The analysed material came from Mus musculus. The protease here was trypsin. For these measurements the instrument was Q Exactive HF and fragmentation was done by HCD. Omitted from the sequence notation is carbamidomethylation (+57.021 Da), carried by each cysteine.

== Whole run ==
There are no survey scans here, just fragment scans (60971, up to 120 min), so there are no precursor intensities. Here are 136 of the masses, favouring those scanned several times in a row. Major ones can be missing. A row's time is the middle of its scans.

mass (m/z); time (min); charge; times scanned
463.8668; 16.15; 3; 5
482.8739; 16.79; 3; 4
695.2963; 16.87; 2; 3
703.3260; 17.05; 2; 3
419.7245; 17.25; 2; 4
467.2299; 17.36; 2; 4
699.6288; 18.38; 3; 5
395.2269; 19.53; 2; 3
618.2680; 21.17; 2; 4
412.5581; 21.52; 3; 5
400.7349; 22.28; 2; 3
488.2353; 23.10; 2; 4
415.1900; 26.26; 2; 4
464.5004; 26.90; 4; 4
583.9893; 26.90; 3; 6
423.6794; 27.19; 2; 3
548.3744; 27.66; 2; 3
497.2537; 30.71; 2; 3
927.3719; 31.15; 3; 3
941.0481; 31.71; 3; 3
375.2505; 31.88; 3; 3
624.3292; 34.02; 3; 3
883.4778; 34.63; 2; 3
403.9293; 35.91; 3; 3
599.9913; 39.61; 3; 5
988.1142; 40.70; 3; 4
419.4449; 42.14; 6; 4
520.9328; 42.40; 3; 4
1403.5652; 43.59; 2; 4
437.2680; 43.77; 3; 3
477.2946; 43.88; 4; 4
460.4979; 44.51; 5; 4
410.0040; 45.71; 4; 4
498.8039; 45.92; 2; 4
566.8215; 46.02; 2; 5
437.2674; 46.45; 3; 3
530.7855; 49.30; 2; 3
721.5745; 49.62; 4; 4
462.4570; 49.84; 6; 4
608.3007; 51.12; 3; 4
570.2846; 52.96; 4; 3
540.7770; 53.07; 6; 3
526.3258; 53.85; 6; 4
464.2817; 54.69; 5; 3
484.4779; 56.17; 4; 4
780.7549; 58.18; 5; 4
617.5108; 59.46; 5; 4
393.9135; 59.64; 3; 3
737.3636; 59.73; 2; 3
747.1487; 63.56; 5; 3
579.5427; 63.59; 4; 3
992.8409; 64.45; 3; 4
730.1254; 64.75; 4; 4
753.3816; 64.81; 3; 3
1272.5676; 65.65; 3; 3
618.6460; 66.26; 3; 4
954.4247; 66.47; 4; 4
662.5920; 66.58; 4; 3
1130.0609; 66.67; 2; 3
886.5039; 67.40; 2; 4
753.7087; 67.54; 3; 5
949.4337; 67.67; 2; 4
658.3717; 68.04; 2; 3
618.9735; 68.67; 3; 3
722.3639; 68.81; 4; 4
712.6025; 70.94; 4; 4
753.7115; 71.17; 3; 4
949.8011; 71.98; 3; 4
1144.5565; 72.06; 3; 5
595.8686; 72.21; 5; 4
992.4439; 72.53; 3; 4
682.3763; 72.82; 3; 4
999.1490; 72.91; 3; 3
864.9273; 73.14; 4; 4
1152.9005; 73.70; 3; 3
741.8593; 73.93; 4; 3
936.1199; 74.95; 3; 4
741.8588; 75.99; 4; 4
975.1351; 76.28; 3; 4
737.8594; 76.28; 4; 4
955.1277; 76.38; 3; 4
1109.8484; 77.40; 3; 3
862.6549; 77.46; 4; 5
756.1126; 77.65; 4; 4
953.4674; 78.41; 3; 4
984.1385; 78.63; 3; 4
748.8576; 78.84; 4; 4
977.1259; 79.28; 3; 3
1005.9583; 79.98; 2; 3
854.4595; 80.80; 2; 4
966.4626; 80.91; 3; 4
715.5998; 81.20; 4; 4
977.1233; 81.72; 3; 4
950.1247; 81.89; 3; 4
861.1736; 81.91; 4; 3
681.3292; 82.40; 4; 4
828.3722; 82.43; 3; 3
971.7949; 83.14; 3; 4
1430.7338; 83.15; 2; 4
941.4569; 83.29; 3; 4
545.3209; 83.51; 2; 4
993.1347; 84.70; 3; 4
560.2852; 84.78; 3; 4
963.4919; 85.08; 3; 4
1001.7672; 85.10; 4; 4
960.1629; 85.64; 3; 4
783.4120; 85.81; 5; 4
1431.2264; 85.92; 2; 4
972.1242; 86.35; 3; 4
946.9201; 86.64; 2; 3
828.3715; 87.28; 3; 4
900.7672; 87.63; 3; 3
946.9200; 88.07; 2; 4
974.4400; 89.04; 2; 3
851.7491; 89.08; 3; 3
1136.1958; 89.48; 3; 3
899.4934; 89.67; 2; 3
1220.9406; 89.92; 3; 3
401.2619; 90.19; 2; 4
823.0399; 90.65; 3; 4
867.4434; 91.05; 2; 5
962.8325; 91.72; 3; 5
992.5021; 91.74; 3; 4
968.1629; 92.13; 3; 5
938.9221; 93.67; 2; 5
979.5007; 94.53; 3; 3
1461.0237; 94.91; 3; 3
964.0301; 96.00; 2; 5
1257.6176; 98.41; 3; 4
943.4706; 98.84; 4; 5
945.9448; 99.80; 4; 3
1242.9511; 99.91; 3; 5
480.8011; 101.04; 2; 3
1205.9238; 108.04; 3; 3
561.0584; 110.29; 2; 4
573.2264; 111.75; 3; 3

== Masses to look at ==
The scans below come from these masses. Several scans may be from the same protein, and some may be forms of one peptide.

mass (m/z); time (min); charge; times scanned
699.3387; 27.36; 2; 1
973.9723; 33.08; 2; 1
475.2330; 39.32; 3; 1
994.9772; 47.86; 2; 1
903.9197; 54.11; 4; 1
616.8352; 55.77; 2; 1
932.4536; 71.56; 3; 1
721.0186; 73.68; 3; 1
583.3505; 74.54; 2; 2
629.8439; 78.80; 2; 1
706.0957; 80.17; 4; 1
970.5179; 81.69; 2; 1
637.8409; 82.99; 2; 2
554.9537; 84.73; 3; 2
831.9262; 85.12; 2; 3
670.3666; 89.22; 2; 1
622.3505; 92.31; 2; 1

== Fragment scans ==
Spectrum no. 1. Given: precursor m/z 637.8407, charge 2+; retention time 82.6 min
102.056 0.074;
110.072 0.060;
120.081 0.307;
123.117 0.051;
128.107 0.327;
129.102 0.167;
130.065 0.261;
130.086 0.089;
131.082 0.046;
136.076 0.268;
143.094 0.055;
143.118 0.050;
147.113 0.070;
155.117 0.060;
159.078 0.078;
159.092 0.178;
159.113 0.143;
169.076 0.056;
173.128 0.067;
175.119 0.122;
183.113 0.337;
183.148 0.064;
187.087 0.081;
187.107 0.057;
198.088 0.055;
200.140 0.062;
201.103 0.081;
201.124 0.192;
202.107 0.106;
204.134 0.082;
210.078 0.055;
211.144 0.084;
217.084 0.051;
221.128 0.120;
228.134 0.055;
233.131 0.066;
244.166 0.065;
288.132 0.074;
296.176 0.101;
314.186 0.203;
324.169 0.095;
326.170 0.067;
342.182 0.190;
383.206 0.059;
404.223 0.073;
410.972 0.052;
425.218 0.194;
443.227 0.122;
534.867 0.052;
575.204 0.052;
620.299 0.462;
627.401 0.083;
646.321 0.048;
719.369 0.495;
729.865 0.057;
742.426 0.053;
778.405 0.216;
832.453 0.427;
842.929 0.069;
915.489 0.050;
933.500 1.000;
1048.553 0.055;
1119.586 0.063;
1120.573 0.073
Call: (ac)-LWTLVSEQTR - 80%
Protein: Large ribosomal subunit protein uL15 (Rpl27a, P14115), if the peptide is right
Peaks accounted for: 175.12: y1 | 404.22: y3 | 620.30: y5 | 719.37: y6 | 832.45: y7 | 933.50: y8 | 1119.59: y9 | 342.18: b2 | 443.23: b3 | 915.49: y8-H2O | 324.17: b2-H2O | 425.22: b3-H2O | 128.11: a1 | 314.19: a2 | 159.11: internal VS-CO | 187.11: internal VS | 217.08: internal SE | 288.13: internal WT | 102.06: Imm-E | 159.09: Imm-W

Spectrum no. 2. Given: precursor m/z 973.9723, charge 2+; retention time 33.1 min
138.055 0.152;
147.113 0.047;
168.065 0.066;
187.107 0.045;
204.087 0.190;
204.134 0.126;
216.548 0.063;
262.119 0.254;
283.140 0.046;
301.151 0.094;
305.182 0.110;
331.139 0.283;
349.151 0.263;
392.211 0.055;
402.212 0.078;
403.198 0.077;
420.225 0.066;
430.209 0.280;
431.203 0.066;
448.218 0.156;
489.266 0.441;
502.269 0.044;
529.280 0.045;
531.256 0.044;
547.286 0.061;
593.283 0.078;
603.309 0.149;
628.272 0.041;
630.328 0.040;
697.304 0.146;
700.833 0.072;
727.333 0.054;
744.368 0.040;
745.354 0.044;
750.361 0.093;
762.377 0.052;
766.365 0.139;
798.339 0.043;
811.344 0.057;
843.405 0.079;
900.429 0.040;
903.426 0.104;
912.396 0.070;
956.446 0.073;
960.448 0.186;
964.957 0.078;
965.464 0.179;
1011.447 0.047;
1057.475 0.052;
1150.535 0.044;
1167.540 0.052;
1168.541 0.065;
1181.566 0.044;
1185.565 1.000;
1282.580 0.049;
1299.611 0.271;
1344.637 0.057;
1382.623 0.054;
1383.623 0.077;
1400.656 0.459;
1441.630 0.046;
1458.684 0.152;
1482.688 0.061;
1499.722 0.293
Call: FNSVVTNPQGHYNPSTGK - 99%
Protein: Complement C1q subcomponent subunit C (C1qc, Q02105)
Peaks accounted for: 147.11: y1 | 204.13: y2 | 305.18: y3 | 392.21: y4 | 489.27: y5 | 603.31: y6 | 766.37: y7 | 903.43: y8 | 960.45: y9 | 1185.57: y11 | 593.28: y11++ | 1299.61: y12 | 1400.66: y13 | 700.83: y13++ | 1499.72: y14 | 750.36: y14++ | 843.41: y16++ | 900.43: y17++ | 262.12: b2 | 349.15: b3 | 448.22: b4 | 547.29: b5 | 762.38: b7 | 1181.57: b11 | 1344.64: b12 | 1458.68: b13 | 187.11: y2-NH3 | 1167.54: y11-H2O | 1168.54: y11-NH3 | 1282.58: y12-NH3 | 1382.62: y13-H2O | 1383.62: y13-NH3 | 1482.69: y14-NH3 | 331.14: b3-H2O | 430.21: b4-H2O | 529.28: b5-H2O | 630.33: b6-H2O | 744.37: b7-H2O | 745.35: b7-NH3 | 1441.63: b13-NH3 | 420.23: a4 | 964.96: prec-H2O++ | 965.46: prec-NH3++ | 283.14: internal PQG | 301.15: internal NSV | 697.30: internal PQGHYN

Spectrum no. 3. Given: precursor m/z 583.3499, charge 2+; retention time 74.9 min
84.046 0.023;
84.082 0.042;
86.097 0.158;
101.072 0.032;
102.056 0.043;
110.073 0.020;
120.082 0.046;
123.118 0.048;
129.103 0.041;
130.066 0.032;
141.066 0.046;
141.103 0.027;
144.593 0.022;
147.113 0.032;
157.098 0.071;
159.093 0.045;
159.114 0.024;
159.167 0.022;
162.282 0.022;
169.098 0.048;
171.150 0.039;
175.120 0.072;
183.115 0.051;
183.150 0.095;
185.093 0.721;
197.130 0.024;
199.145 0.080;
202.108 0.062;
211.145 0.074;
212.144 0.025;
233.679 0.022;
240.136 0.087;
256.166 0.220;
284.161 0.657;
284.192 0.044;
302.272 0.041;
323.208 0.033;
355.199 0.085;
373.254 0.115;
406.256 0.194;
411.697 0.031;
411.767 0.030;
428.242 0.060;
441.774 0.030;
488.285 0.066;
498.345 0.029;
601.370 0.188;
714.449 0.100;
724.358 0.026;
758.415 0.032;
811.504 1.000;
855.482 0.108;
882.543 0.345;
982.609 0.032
Call: (+26)-TGVAPIIDVVR - 80%
Protein: Large ribosomal subunit protein uL15 (Rpl27a, P14115), if the peptide is right
Peaks accounted for: 175.12: y1 | 373.25: y3 | 488.29: y4 | 601.37: y5 | 714.45: y6 | 811.50: y7 | 406.26: y7++ | 882.54: y8 | 441.77: y8++ | 185.09: b2 | 284.16: b3 | 355.20: b4 | 157.10: a2 | 256.17: a3 | 141.10: internal AP-CO | 169.10: internal AP | 171.15: internal VV-CO | 183.15: internal PI-CO | 199.15: internal VV | 211.15: internal PI | 86.10: Imm-L/I

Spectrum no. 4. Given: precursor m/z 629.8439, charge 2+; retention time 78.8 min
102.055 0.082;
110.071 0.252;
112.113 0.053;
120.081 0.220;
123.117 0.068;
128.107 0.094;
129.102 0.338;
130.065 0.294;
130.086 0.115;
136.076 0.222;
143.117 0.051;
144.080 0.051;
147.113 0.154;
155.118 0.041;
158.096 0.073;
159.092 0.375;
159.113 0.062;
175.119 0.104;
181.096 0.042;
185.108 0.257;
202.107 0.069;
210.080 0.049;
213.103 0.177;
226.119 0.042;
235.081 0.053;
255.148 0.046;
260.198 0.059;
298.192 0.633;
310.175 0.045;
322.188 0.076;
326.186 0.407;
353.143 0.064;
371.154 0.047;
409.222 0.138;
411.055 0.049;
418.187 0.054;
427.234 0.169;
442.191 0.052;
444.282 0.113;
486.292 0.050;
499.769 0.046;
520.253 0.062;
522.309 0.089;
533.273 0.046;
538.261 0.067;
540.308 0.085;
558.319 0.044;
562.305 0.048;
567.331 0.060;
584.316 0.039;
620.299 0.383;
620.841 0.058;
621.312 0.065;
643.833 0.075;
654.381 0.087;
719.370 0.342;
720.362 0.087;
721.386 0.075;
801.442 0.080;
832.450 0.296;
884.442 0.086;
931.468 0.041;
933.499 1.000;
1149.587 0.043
Call: (+26)-LWTLVSEQTR - 75%
Protein: Large ribosomal subunit protein uL15 (Rpl27a, P14115), if the peptide is right
Peaks accounted for: 175.12: y1 | 533.27: y4 | 620.30: y5 | 719.37: y6 | 832.45: y7 | 933.50: y8 | 326.19: b2 | 427.23: b3 | 409.22: b3-H2O | 522.31: b4-H2O | 112.11: a1 | 298.19: a2 | 620.84: prec-H2O++ | 102.06: Imm-E | 159.09: Imm-W

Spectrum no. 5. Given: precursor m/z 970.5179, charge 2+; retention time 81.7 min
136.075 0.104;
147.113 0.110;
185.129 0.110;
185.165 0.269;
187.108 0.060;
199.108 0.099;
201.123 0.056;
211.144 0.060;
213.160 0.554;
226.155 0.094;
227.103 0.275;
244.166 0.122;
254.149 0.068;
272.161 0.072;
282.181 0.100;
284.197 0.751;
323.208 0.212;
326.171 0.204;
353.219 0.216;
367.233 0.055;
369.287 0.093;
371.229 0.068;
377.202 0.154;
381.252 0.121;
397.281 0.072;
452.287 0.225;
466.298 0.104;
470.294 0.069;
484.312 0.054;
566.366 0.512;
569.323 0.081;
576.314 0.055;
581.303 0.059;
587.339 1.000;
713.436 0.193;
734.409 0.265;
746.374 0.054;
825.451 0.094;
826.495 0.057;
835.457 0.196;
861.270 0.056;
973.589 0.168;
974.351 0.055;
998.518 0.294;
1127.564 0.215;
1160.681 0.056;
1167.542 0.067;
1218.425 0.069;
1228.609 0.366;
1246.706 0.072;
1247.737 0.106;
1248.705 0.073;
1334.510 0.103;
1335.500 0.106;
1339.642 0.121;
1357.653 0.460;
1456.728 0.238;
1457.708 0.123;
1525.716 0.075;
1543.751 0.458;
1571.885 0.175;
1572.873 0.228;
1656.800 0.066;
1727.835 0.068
Call: VLALSVETEYTFPLTEK - 99%
Protein: Large ribosomal subunit protein uL10 (Rplp0, P14869)
Peaks accounted for: 147.11: y1 | 377.20: y3 | 587.34: y5 | 734.41: y6 | 835.46: y7 | 998.52: y8 | 1127.56: y9 | 1228.61: y10 | 1357.65: y11 | 1456.73: y12 | 1543.75: y13 | 213.16: b2 | 284.20: b3 | 397.28: b4 | 484.31: b5 | 1339.64: y11-H2O | 466.30: b5-H2O | 185.17: a2 | 369.29: a4 | 185.13: internal LA | 187.11: internal SV | 201.12: internal LS | 211.14: internal PL | 254.15: internal ALS-H2O | 272.16: internal ALS | 371.23: internal ALSV | 136.08: Imm-Y

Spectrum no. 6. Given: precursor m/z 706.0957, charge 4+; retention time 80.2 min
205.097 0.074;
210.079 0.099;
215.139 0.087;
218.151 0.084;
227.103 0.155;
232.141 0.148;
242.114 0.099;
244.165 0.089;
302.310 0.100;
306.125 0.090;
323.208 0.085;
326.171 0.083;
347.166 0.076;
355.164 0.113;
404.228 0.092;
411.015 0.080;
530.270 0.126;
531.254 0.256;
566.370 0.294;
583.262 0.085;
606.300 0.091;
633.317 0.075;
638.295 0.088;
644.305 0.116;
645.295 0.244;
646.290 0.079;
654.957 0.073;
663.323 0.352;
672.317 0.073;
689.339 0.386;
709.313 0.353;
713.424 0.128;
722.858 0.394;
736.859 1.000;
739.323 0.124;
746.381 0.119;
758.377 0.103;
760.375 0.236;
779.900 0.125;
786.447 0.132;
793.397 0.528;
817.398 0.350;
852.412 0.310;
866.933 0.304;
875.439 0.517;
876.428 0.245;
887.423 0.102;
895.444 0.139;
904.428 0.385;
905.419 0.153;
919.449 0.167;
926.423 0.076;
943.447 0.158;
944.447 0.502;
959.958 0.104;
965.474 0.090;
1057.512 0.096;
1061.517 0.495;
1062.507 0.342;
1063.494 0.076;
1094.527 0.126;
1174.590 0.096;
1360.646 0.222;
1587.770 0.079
Call: (+26)-SGAFGHLFRPDNFIFGQSGAGNNWAK - 65%
Protein: Tubulin beta-3 chain (Tubb3, Q9ERD7), if the peptide is right
Peaks accounted for: 218.15: y2 | 404.23: y3 | 689.34: y6 | 760.38: y7 | 817.40: y8 | 904.43: y9 | 242.11: b3 | 583.26: b6 | 606.30: b11++ | 663.32: b12++ | 736.86: b13++ | 793.40: b14++ | 866.93: b15++ | 895.44: b16++ | 672.32: y6-NH3

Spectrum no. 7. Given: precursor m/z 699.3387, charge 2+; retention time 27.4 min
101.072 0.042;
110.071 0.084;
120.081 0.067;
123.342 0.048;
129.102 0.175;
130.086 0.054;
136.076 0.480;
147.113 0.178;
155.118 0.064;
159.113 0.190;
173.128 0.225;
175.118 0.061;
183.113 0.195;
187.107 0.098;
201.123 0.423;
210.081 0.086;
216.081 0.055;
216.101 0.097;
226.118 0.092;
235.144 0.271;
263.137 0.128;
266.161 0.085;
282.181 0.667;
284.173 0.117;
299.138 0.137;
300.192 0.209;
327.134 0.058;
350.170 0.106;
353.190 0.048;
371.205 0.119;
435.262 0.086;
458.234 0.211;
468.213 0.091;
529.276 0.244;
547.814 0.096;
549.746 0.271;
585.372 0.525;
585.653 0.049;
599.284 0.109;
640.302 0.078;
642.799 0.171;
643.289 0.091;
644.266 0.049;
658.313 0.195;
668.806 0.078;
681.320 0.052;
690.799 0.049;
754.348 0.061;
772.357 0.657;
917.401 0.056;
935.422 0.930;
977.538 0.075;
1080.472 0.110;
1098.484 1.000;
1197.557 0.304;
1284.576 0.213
Call: ISVYYNEASSHK - 99%
Protein: Tubulin beta-3 chain (Tubb3, Q9ERD7)
Peaks accounted for: 147.11: y1 | 284.17: y2 | 371.21: y3 | 458.23: y4 | 529.28: y5 | 658.31: y6 | 772.36: y7 | 935.42: y8 | 468.21: y8++ | 1098.48: y9 | 549.75: y9++ | 1197.56: y10 | 599.28: y10++ | 1284.58: y11 | 642.80: y11++ | 201.12: b2 | 300.19: b3 | 129.10: y1-H2O | 130.09: y1-NH3 | 266.16: y2-H2O | 353.19: y3-H2O | 640.30: y6-H2O | 754.35: y7-H2O | 917.40: y8-H2O | 1080.47: y9-H2O | 183.11: b2-H2O | 282.18: b3-H2O | 173.13: a2 | 159.11: internal SV-CO | 187.11: internal SV | 235.14: internal VY-CO | 263.14: internal VY | 299.14: internal YY-CO | 327.13: internal YY | 350.17: internal SVY | 110.07: Imm-H | 136.08: Imm-Y

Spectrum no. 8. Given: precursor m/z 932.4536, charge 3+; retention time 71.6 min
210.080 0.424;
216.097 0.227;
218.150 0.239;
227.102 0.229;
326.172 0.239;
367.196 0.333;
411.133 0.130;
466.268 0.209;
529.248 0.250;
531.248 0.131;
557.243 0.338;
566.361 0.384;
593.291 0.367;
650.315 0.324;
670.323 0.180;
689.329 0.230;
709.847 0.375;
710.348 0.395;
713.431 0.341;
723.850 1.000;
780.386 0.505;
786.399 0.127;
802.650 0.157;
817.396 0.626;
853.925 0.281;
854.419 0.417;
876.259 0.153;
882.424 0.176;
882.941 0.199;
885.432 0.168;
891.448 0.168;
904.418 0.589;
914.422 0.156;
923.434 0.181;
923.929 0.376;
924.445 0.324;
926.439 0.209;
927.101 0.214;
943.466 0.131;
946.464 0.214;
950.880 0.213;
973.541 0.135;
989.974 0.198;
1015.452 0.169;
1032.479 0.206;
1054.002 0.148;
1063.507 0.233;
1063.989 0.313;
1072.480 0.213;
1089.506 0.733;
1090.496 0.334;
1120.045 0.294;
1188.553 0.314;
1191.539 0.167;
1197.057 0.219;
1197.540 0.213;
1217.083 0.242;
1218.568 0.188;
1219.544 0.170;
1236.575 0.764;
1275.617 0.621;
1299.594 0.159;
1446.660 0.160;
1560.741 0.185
Call: SGAFGHLFRPDNFIFGQSGAGNNWAK - 99%
Protein: Tubulin beta-3 chain (Tubb3, Q9ERD7)
Peaks accounted for: 218.15: y2 | 689.33: y6 | 904.42: y9 | 1032.48: y10 | 1089.51: y11 | 1236.58: y12 | 1063.51: y19++ | 1120.05: y20++ | 1217.08: y22++ | 216.10: b3 | 557.24: b6 | 670.32: b7 | 817.40: b8 | 593.29: b11++ | 1299.59: b12 | 650.32: b12++ | 1446.66: b13 | 723.85: b13++ | 780.39: b14++ | 853.93: b15++ | 882.42: b16++ | 946.46: b17++ | 989.97: b18++ | 1054.00: b20++ | 1015.45: y10-NH3 | 1072.48: y11-NH3 | 1218.57: y12-H2O | 1219.54: y12-NH3 | 529.25: a6 | 926.44: prec-H2O+++ | 854.42: b15++ iso1

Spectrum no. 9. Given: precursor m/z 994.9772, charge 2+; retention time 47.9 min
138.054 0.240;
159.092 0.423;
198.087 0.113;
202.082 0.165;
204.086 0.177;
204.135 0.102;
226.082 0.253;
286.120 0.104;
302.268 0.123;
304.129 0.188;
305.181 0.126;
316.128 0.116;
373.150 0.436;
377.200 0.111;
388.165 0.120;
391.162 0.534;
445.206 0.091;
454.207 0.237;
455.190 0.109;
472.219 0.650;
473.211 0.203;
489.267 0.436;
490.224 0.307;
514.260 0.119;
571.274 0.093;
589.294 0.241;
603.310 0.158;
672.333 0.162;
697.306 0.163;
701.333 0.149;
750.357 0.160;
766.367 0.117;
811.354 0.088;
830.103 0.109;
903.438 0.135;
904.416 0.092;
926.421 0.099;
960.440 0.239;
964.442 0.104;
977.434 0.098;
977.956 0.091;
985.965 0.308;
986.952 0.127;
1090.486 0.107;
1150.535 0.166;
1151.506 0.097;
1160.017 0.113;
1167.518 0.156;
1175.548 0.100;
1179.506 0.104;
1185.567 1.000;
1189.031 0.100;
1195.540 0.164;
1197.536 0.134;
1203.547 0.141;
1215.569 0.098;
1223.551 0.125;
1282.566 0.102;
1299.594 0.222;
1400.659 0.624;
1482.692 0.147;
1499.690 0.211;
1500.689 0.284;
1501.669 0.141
Relative to scan 2, this peptide measures about 42.01 Da heavier. Recurring here: that scan's y6, y7, y8, y9, y11, y12, y13 and y14++. Shifted by that mass: that scan's b2 to 304.13, b3 to 391.16, b4 to 490.22, b5 to 589.29, b13 to 1500.69.
Call: (ac)-FNSVVTNPQGHYNPSTGK - 90%
Protein: Complement C1q subcomponent subunit C (C1qc, Q02105)
Peaks accounted for: 204.14: y2 | 305.18: y3 | 489.27: y5 | 603.31: y6 | 766.37: y7 | 903.44: y8 | 960.44: y9 | 1185.57: y11 | 1299.59: y12 | 1400.66: y13 | 750.36: y14++ | 304.13: b2 | 391.16: b3 | 490.22: b4 | 589.29: b5 | 1500.69: b13 | 1282.57: y12-NH3 | 286.12: b2-H2O | 373.15: b3-H2O | 472.22: b4-H2O | 473.21: b4-NH3 | 672.33: b6-H2O | 1482.69: b13-H2O | 985.97: prec-H2O++ | 202.08: internal NS | 697.31: internal PQGHYN

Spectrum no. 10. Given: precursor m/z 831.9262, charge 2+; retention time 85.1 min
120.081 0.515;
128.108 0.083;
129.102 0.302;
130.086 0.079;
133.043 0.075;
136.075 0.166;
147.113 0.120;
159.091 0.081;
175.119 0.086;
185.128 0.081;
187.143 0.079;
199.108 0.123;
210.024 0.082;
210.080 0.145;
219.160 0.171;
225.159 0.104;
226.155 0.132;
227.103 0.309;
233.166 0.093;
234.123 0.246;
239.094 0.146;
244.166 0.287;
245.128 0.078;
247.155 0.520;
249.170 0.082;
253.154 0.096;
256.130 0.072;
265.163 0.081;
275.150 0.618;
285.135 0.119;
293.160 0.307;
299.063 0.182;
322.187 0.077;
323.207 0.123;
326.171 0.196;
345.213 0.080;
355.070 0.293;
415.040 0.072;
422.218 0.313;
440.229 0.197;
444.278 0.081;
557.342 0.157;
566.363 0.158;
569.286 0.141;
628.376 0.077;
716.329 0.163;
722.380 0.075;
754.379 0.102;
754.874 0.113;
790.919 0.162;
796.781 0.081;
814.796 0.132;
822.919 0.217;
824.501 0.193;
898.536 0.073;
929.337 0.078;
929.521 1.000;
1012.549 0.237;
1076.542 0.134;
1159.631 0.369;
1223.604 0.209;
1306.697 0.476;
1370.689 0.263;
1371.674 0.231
Call: (ac)-LHFFM(ox)PGFAPLTAR - 80%
Protein: Tubulin beta-3 chain (Tubb3, Q9ERD7) (or a close relative), if the peptide is right
Peaks accounted for: 175.12: y1 | 557.34: y5 | 628.38: y6 | 929.52: y9 | 1370.69: y12 | 754.38: y13++ | 293.16: b2 | 440.23: b3 | 1012.55: y10-CH4SO | 1159.63: y11-CH4SO | 1306.70: y12-CH4SO | 722.38: y13-CH4SO++ | 275.15: b2-H2O | 422.22: b3-H2O | 569.29: b4-H2O | 128.11: a1 | 265.16: a2 | 822.92: prec-H2O++ | 120.08: Imm-F

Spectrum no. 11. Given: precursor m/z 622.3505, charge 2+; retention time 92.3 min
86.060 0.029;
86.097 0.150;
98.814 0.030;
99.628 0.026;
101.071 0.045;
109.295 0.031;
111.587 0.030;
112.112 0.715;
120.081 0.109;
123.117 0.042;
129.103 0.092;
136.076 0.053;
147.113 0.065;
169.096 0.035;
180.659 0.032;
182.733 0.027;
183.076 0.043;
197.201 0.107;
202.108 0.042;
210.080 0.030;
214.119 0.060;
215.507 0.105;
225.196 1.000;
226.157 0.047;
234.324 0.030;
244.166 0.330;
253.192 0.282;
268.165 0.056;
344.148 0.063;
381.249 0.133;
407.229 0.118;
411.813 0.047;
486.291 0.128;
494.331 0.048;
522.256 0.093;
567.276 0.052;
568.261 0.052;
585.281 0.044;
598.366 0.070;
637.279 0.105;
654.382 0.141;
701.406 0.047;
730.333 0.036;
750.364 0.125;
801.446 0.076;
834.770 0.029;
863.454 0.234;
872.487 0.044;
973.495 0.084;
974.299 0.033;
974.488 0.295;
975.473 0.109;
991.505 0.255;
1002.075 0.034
Call: (+26)-IIQLLDDYPK - 80%
Protein: Large ribosomal subunit protein uL10 (Rplp0, P14869), if the peptide is right
Peaks accounted for: 147.11: y1 | 244.17: y2 | 407.23: y3 | 522.26: y4 | 637.28: y5 | 750.36: y6 | 863.45: y7 | 991.51: y8 | 253.19: b2 | 381.25: b3 | 494.33: b4 | 129.10: y1-H2O | 226.16: y2-H2O | 973.50: y8-H2O | 974.49: y8-NH3 | 112.11: a1 | 225.20: a2 | 344.15: internal LDD | 86.10: Imm-L/I | 101.07: Imm-Q | 136.08: Imm-Y

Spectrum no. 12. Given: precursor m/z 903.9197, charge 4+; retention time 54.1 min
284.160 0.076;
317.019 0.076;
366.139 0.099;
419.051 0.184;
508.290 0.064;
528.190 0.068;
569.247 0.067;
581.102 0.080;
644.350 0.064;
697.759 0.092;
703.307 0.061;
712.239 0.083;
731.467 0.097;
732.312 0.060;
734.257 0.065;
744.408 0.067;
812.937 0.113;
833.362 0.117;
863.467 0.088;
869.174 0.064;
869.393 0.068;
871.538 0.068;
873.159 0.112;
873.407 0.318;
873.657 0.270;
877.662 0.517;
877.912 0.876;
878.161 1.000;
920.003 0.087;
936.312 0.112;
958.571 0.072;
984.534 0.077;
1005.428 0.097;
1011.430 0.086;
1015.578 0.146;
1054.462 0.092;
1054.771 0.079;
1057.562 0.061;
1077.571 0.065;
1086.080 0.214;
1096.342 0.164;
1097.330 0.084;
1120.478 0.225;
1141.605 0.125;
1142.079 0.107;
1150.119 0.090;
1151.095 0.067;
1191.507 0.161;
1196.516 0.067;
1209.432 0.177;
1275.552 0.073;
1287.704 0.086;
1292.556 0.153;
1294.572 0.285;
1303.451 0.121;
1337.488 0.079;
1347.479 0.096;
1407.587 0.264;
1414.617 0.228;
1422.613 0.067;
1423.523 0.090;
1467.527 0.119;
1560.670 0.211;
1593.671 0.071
Call: no confident match

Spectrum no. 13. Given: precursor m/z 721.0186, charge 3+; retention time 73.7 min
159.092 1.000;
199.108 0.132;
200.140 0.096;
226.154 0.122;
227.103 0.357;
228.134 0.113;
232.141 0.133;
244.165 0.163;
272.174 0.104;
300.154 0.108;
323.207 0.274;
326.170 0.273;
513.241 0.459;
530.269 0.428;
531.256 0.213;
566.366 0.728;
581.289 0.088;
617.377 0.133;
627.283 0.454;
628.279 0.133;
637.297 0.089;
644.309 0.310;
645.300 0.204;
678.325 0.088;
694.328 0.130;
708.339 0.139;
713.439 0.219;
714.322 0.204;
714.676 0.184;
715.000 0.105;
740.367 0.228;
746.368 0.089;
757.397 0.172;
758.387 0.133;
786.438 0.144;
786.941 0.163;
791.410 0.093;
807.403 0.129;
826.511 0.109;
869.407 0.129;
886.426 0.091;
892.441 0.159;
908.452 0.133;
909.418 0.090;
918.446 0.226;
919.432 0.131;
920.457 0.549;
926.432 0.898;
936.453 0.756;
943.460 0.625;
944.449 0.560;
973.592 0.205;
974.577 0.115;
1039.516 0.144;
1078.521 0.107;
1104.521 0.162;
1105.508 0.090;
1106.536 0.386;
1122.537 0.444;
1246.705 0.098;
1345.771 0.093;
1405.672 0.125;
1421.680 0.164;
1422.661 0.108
Call: QM(ox)TLHIADLCLGTDKDWK - 75%
Protein: Unconventional myosin-VIIb (Myo7b, Q99MZ6), if the peptide is right
Peaks accounted for: 1122.54: y9 | 1421.68: y12 | 943.46: y16++ | 678.33: y17+++ | 627.28: b5 | 740.37: b6 | 926.43: b8 | 1039.52: b9 | 1104.52: y9-H2O | 1105.51: y9-NH3 | 909.42: b8-NH3 | 715.00: prec-H2O+++ | 300.15: internal IAD | 159.09: Imm-W

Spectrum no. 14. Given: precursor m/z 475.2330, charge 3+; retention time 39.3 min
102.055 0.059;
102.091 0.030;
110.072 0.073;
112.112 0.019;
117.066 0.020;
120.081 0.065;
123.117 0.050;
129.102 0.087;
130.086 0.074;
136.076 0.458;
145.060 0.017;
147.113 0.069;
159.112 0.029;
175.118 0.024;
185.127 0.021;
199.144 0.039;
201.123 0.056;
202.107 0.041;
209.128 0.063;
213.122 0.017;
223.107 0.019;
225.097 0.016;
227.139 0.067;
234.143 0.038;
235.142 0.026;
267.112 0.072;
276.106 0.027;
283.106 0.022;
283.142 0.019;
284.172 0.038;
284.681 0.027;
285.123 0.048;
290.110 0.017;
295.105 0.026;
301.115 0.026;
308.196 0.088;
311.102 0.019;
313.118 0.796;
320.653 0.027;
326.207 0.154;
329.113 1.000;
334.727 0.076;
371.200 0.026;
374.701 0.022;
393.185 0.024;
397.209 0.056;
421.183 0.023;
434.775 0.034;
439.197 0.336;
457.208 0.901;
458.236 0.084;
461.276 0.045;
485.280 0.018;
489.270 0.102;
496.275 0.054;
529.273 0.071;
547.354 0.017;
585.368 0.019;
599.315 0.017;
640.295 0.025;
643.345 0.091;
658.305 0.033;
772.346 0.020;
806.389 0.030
Compared with scan 7, the neutral mass is about 26.01 Da heavier. Shared peaks include scan 7's y1, y2, y3, y4 and y5. Shifted by that mass: that scan's b2 to 227.14, b3 to 326.21.
Call: (+26)-ISVYYNEASSHK - 90%
Protein: Tubulin beta-3 chain (Tubb3, Q9ERD7)
Peaks accounted for: 147.11: y1 | 284.17: y2 | 371.20: y3 | 458.24: y4 | 529.27: y5 | 227.14: b2 | 326.21: b3 | 489.27: b4 | 129.10: y1-H2O | 130.09: y1-NH3 | 320.65: y6-H2O++ | 209.13: b2-H2O | 308.20: b3-H2O | 112.11: a1 | 199.14: a2 | 461.28: a4 | 102.06: Imm-E | 110.07: Imm-H | 136.08: Imm-Y

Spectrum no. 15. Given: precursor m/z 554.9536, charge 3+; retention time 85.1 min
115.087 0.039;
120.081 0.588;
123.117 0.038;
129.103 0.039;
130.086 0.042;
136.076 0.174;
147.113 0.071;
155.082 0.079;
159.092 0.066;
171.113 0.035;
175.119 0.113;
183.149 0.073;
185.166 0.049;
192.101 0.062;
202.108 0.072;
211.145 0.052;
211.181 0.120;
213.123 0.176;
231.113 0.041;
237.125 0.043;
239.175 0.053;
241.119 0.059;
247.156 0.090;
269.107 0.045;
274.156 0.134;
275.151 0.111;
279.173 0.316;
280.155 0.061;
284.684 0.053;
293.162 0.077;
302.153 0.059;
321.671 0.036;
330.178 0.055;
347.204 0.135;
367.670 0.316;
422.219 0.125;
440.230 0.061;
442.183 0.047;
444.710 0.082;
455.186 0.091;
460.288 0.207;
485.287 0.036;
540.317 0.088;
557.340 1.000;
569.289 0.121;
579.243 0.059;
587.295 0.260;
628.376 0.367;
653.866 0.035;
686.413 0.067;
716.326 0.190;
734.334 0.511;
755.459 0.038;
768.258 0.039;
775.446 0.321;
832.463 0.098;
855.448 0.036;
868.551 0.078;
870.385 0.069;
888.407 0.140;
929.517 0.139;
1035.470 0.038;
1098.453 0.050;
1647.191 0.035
Call: (ac)-LHFFM(ox)PGFAPLTAR - 85%
Protein: Tubulin beta-3 chain (Tubb3, Q9ERD7) (or a close relative)
Peaks accounted for: 175.12: y1 | 347.20: y3 | 460.29: y4 | 557.34: y5 | 279.17: y5++ | 628.38: y6 | 775.45: y7 | 832.46: y8 | 929.52: y9 | 293.16: b2 | 440.23: b3 | 587.30: b4 | 734.33: b5 | 367.67: b5++ | 888.41: b7 | 444.71: b7++ | 1035.47: b8 | 330.18: y3-NH3 | 540.32: y5-NH3 | 275.15: b2-H2O | 422.22: b3-H2O | 569.29: b4-H2O | 716.33: b5-H2O | 870.39: b7-H2O | 155.08: internal PG | 183.15: internal PL-CO | 211.15: internal PL | 442.18: internal FFM(ox) | 120.08: Imm-F

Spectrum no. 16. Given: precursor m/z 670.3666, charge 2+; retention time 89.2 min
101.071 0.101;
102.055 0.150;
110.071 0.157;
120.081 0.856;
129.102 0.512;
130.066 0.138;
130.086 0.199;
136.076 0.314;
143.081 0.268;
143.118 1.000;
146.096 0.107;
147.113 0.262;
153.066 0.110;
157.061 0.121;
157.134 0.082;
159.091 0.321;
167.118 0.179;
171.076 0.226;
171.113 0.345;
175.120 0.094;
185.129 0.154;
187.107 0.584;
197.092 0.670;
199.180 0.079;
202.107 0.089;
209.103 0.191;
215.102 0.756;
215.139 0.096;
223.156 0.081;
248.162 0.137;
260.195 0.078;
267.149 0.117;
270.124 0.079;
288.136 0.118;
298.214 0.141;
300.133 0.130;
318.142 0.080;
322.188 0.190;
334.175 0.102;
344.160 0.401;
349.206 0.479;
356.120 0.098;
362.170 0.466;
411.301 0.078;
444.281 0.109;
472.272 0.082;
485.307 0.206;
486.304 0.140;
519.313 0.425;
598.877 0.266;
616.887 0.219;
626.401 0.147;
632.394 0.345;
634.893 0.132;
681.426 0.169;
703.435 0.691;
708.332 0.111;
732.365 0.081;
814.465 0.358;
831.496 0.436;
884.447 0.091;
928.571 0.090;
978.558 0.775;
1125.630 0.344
Call: (+26)-TSFFQALGITTK - 85%
Protein: Large ribosomal subunit protein uL10 (Rplp0, P14869)
Peaks accounted for: 147.11: y1 | 248.16: y2 | 349.21: y3 | 519.31: y5 | 632.39: y6 | 703.44: y7 | 831.50: y8 | 978.56: y9 | 1125.63: y10 | 215.10: b2 | 362.17: b3 | 708.33: b6 | 129.10: y1-H2O | 130.09: y1-NH3 | 444.28: y4-H2O | 814.47: y8-NH3 | 197.09: b2-H2O | 344.16: b3-H2O | 187.11: a2 | 334.18: a3 | 143.12: internal LG-CO | 157.13: internal AL-CO | 171.11: internal LG | 185.13: internal AL | 215.14: internal IT | 101.07: Imm-Q | 120.08: Imm-F

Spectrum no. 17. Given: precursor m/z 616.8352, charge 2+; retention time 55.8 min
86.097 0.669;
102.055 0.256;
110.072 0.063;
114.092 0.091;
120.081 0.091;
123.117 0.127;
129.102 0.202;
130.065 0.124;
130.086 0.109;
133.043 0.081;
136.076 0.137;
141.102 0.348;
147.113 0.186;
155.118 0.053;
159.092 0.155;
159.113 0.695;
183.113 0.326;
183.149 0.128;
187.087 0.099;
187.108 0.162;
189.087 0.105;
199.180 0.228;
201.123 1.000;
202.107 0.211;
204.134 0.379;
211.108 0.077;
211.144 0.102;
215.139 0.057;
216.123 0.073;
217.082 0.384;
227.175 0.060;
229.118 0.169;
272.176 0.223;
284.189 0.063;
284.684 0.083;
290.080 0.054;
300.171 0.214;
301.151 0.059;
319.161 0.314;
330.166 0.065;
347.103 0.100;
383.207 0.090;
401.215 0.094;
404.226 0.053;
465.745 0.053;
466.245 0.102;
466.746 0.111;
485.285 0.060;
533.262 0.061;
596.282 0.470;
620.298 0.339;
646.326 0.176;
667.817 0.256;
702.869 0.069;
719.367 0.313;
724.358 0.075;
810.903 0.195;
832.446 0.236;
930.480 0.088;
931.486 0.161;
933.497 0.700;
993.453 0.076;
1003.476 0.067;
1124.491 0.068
Call: LWTLVSEQTR - 99%
Protein: Large ribosomal subunit protein uL15 (Rpl27a, P14115)
Peaks accounted for: 404.23: y3 | 533.26: y4 | 620.30: y5 | 719.37: y6 | 832.45: y7 | 933.50: y8 | 300.17: b2 | 401.22: b3 | 383.21: b3-H2O | 272.18: a2 | 86.10: Imm-L/I | 102.06: Imm-E | 159.09: Imm-W

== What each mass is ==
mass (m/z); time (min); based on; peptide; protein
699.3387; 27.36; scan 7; ISVYYNEASSHK; Tubb3
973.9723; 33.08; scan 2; FNSVVTNPQGHYNPSTGK; C1qc
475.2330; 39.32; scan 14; (+26)-ISVYYNEASSHK; Tubb3
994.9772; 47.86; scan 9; (ac)-FNSVVTNPQGHYNPSTGK; C1qc
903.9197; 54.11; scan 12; unknown; -
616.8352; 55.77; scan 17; LWTLVSEQTR; Rpl27a
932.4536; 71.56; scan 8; SGAFGHLFRPDNFIFGQSGAGNNWAK; Tubb3
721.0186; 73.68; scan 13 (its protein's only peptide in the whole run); QM(ox)TLHIADLCLGTDKDWK (uncertain); Myo7b, if the peptide is right (rests on one peptide)
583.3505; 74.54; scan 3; (+26)-TGVAPIIDVVR (uncertain); Rpl27a, if the peptide is right
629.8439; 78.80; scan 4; (+26)-LWTLVSEQTR (uncertain); Rpl27a, if the peptide is right
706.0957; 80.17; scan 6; (+26)-SGAFGHLFRPDNFIFGQSGAGNNWAK (uncertain); Tubb3, if the peptide is right
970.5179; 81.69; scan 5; VLALSVETEYTFPLTEK; Rplp0
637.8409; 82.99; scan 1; (ac)-LWTLVSEQTR (uncertain); Rpl27a, if the peptide is right
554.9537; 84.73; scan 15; (ac)-LHFFM(ox)PGFAPLTAR; Tubb3 (or a close relative)
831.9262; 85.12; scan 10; (ac)-LHFFM(ox)PGFAPLTAR (uncertain); Tubb3 (or a close relative), if the peptide is right
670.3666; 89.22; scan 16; (+26)-TSFFQALGITTK; Rplp0
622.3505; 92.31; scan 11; (+26)-IIQLLDDYPK (uncertain); Rplp0, if the peptide is right

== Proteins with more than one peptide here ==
- Scans 5 and 16: 2 peptides of Large ribosomal subunit protein uL10 (Rplp0, P14869). These scans cover residues 135-146 and 248-264 of its 317 residues. Scan 11 may belong here too.
- Scans 7, 8, 14 and 15: 3 peptides of Tubulin beta-3 chain (Tubb3, Q9ERD7). These scans cover residues 47-58, 78-103 and 263-276 of its 450 residues. 1 of the peptides could also come from a close relative. Scans 6 and 10 may belong here too.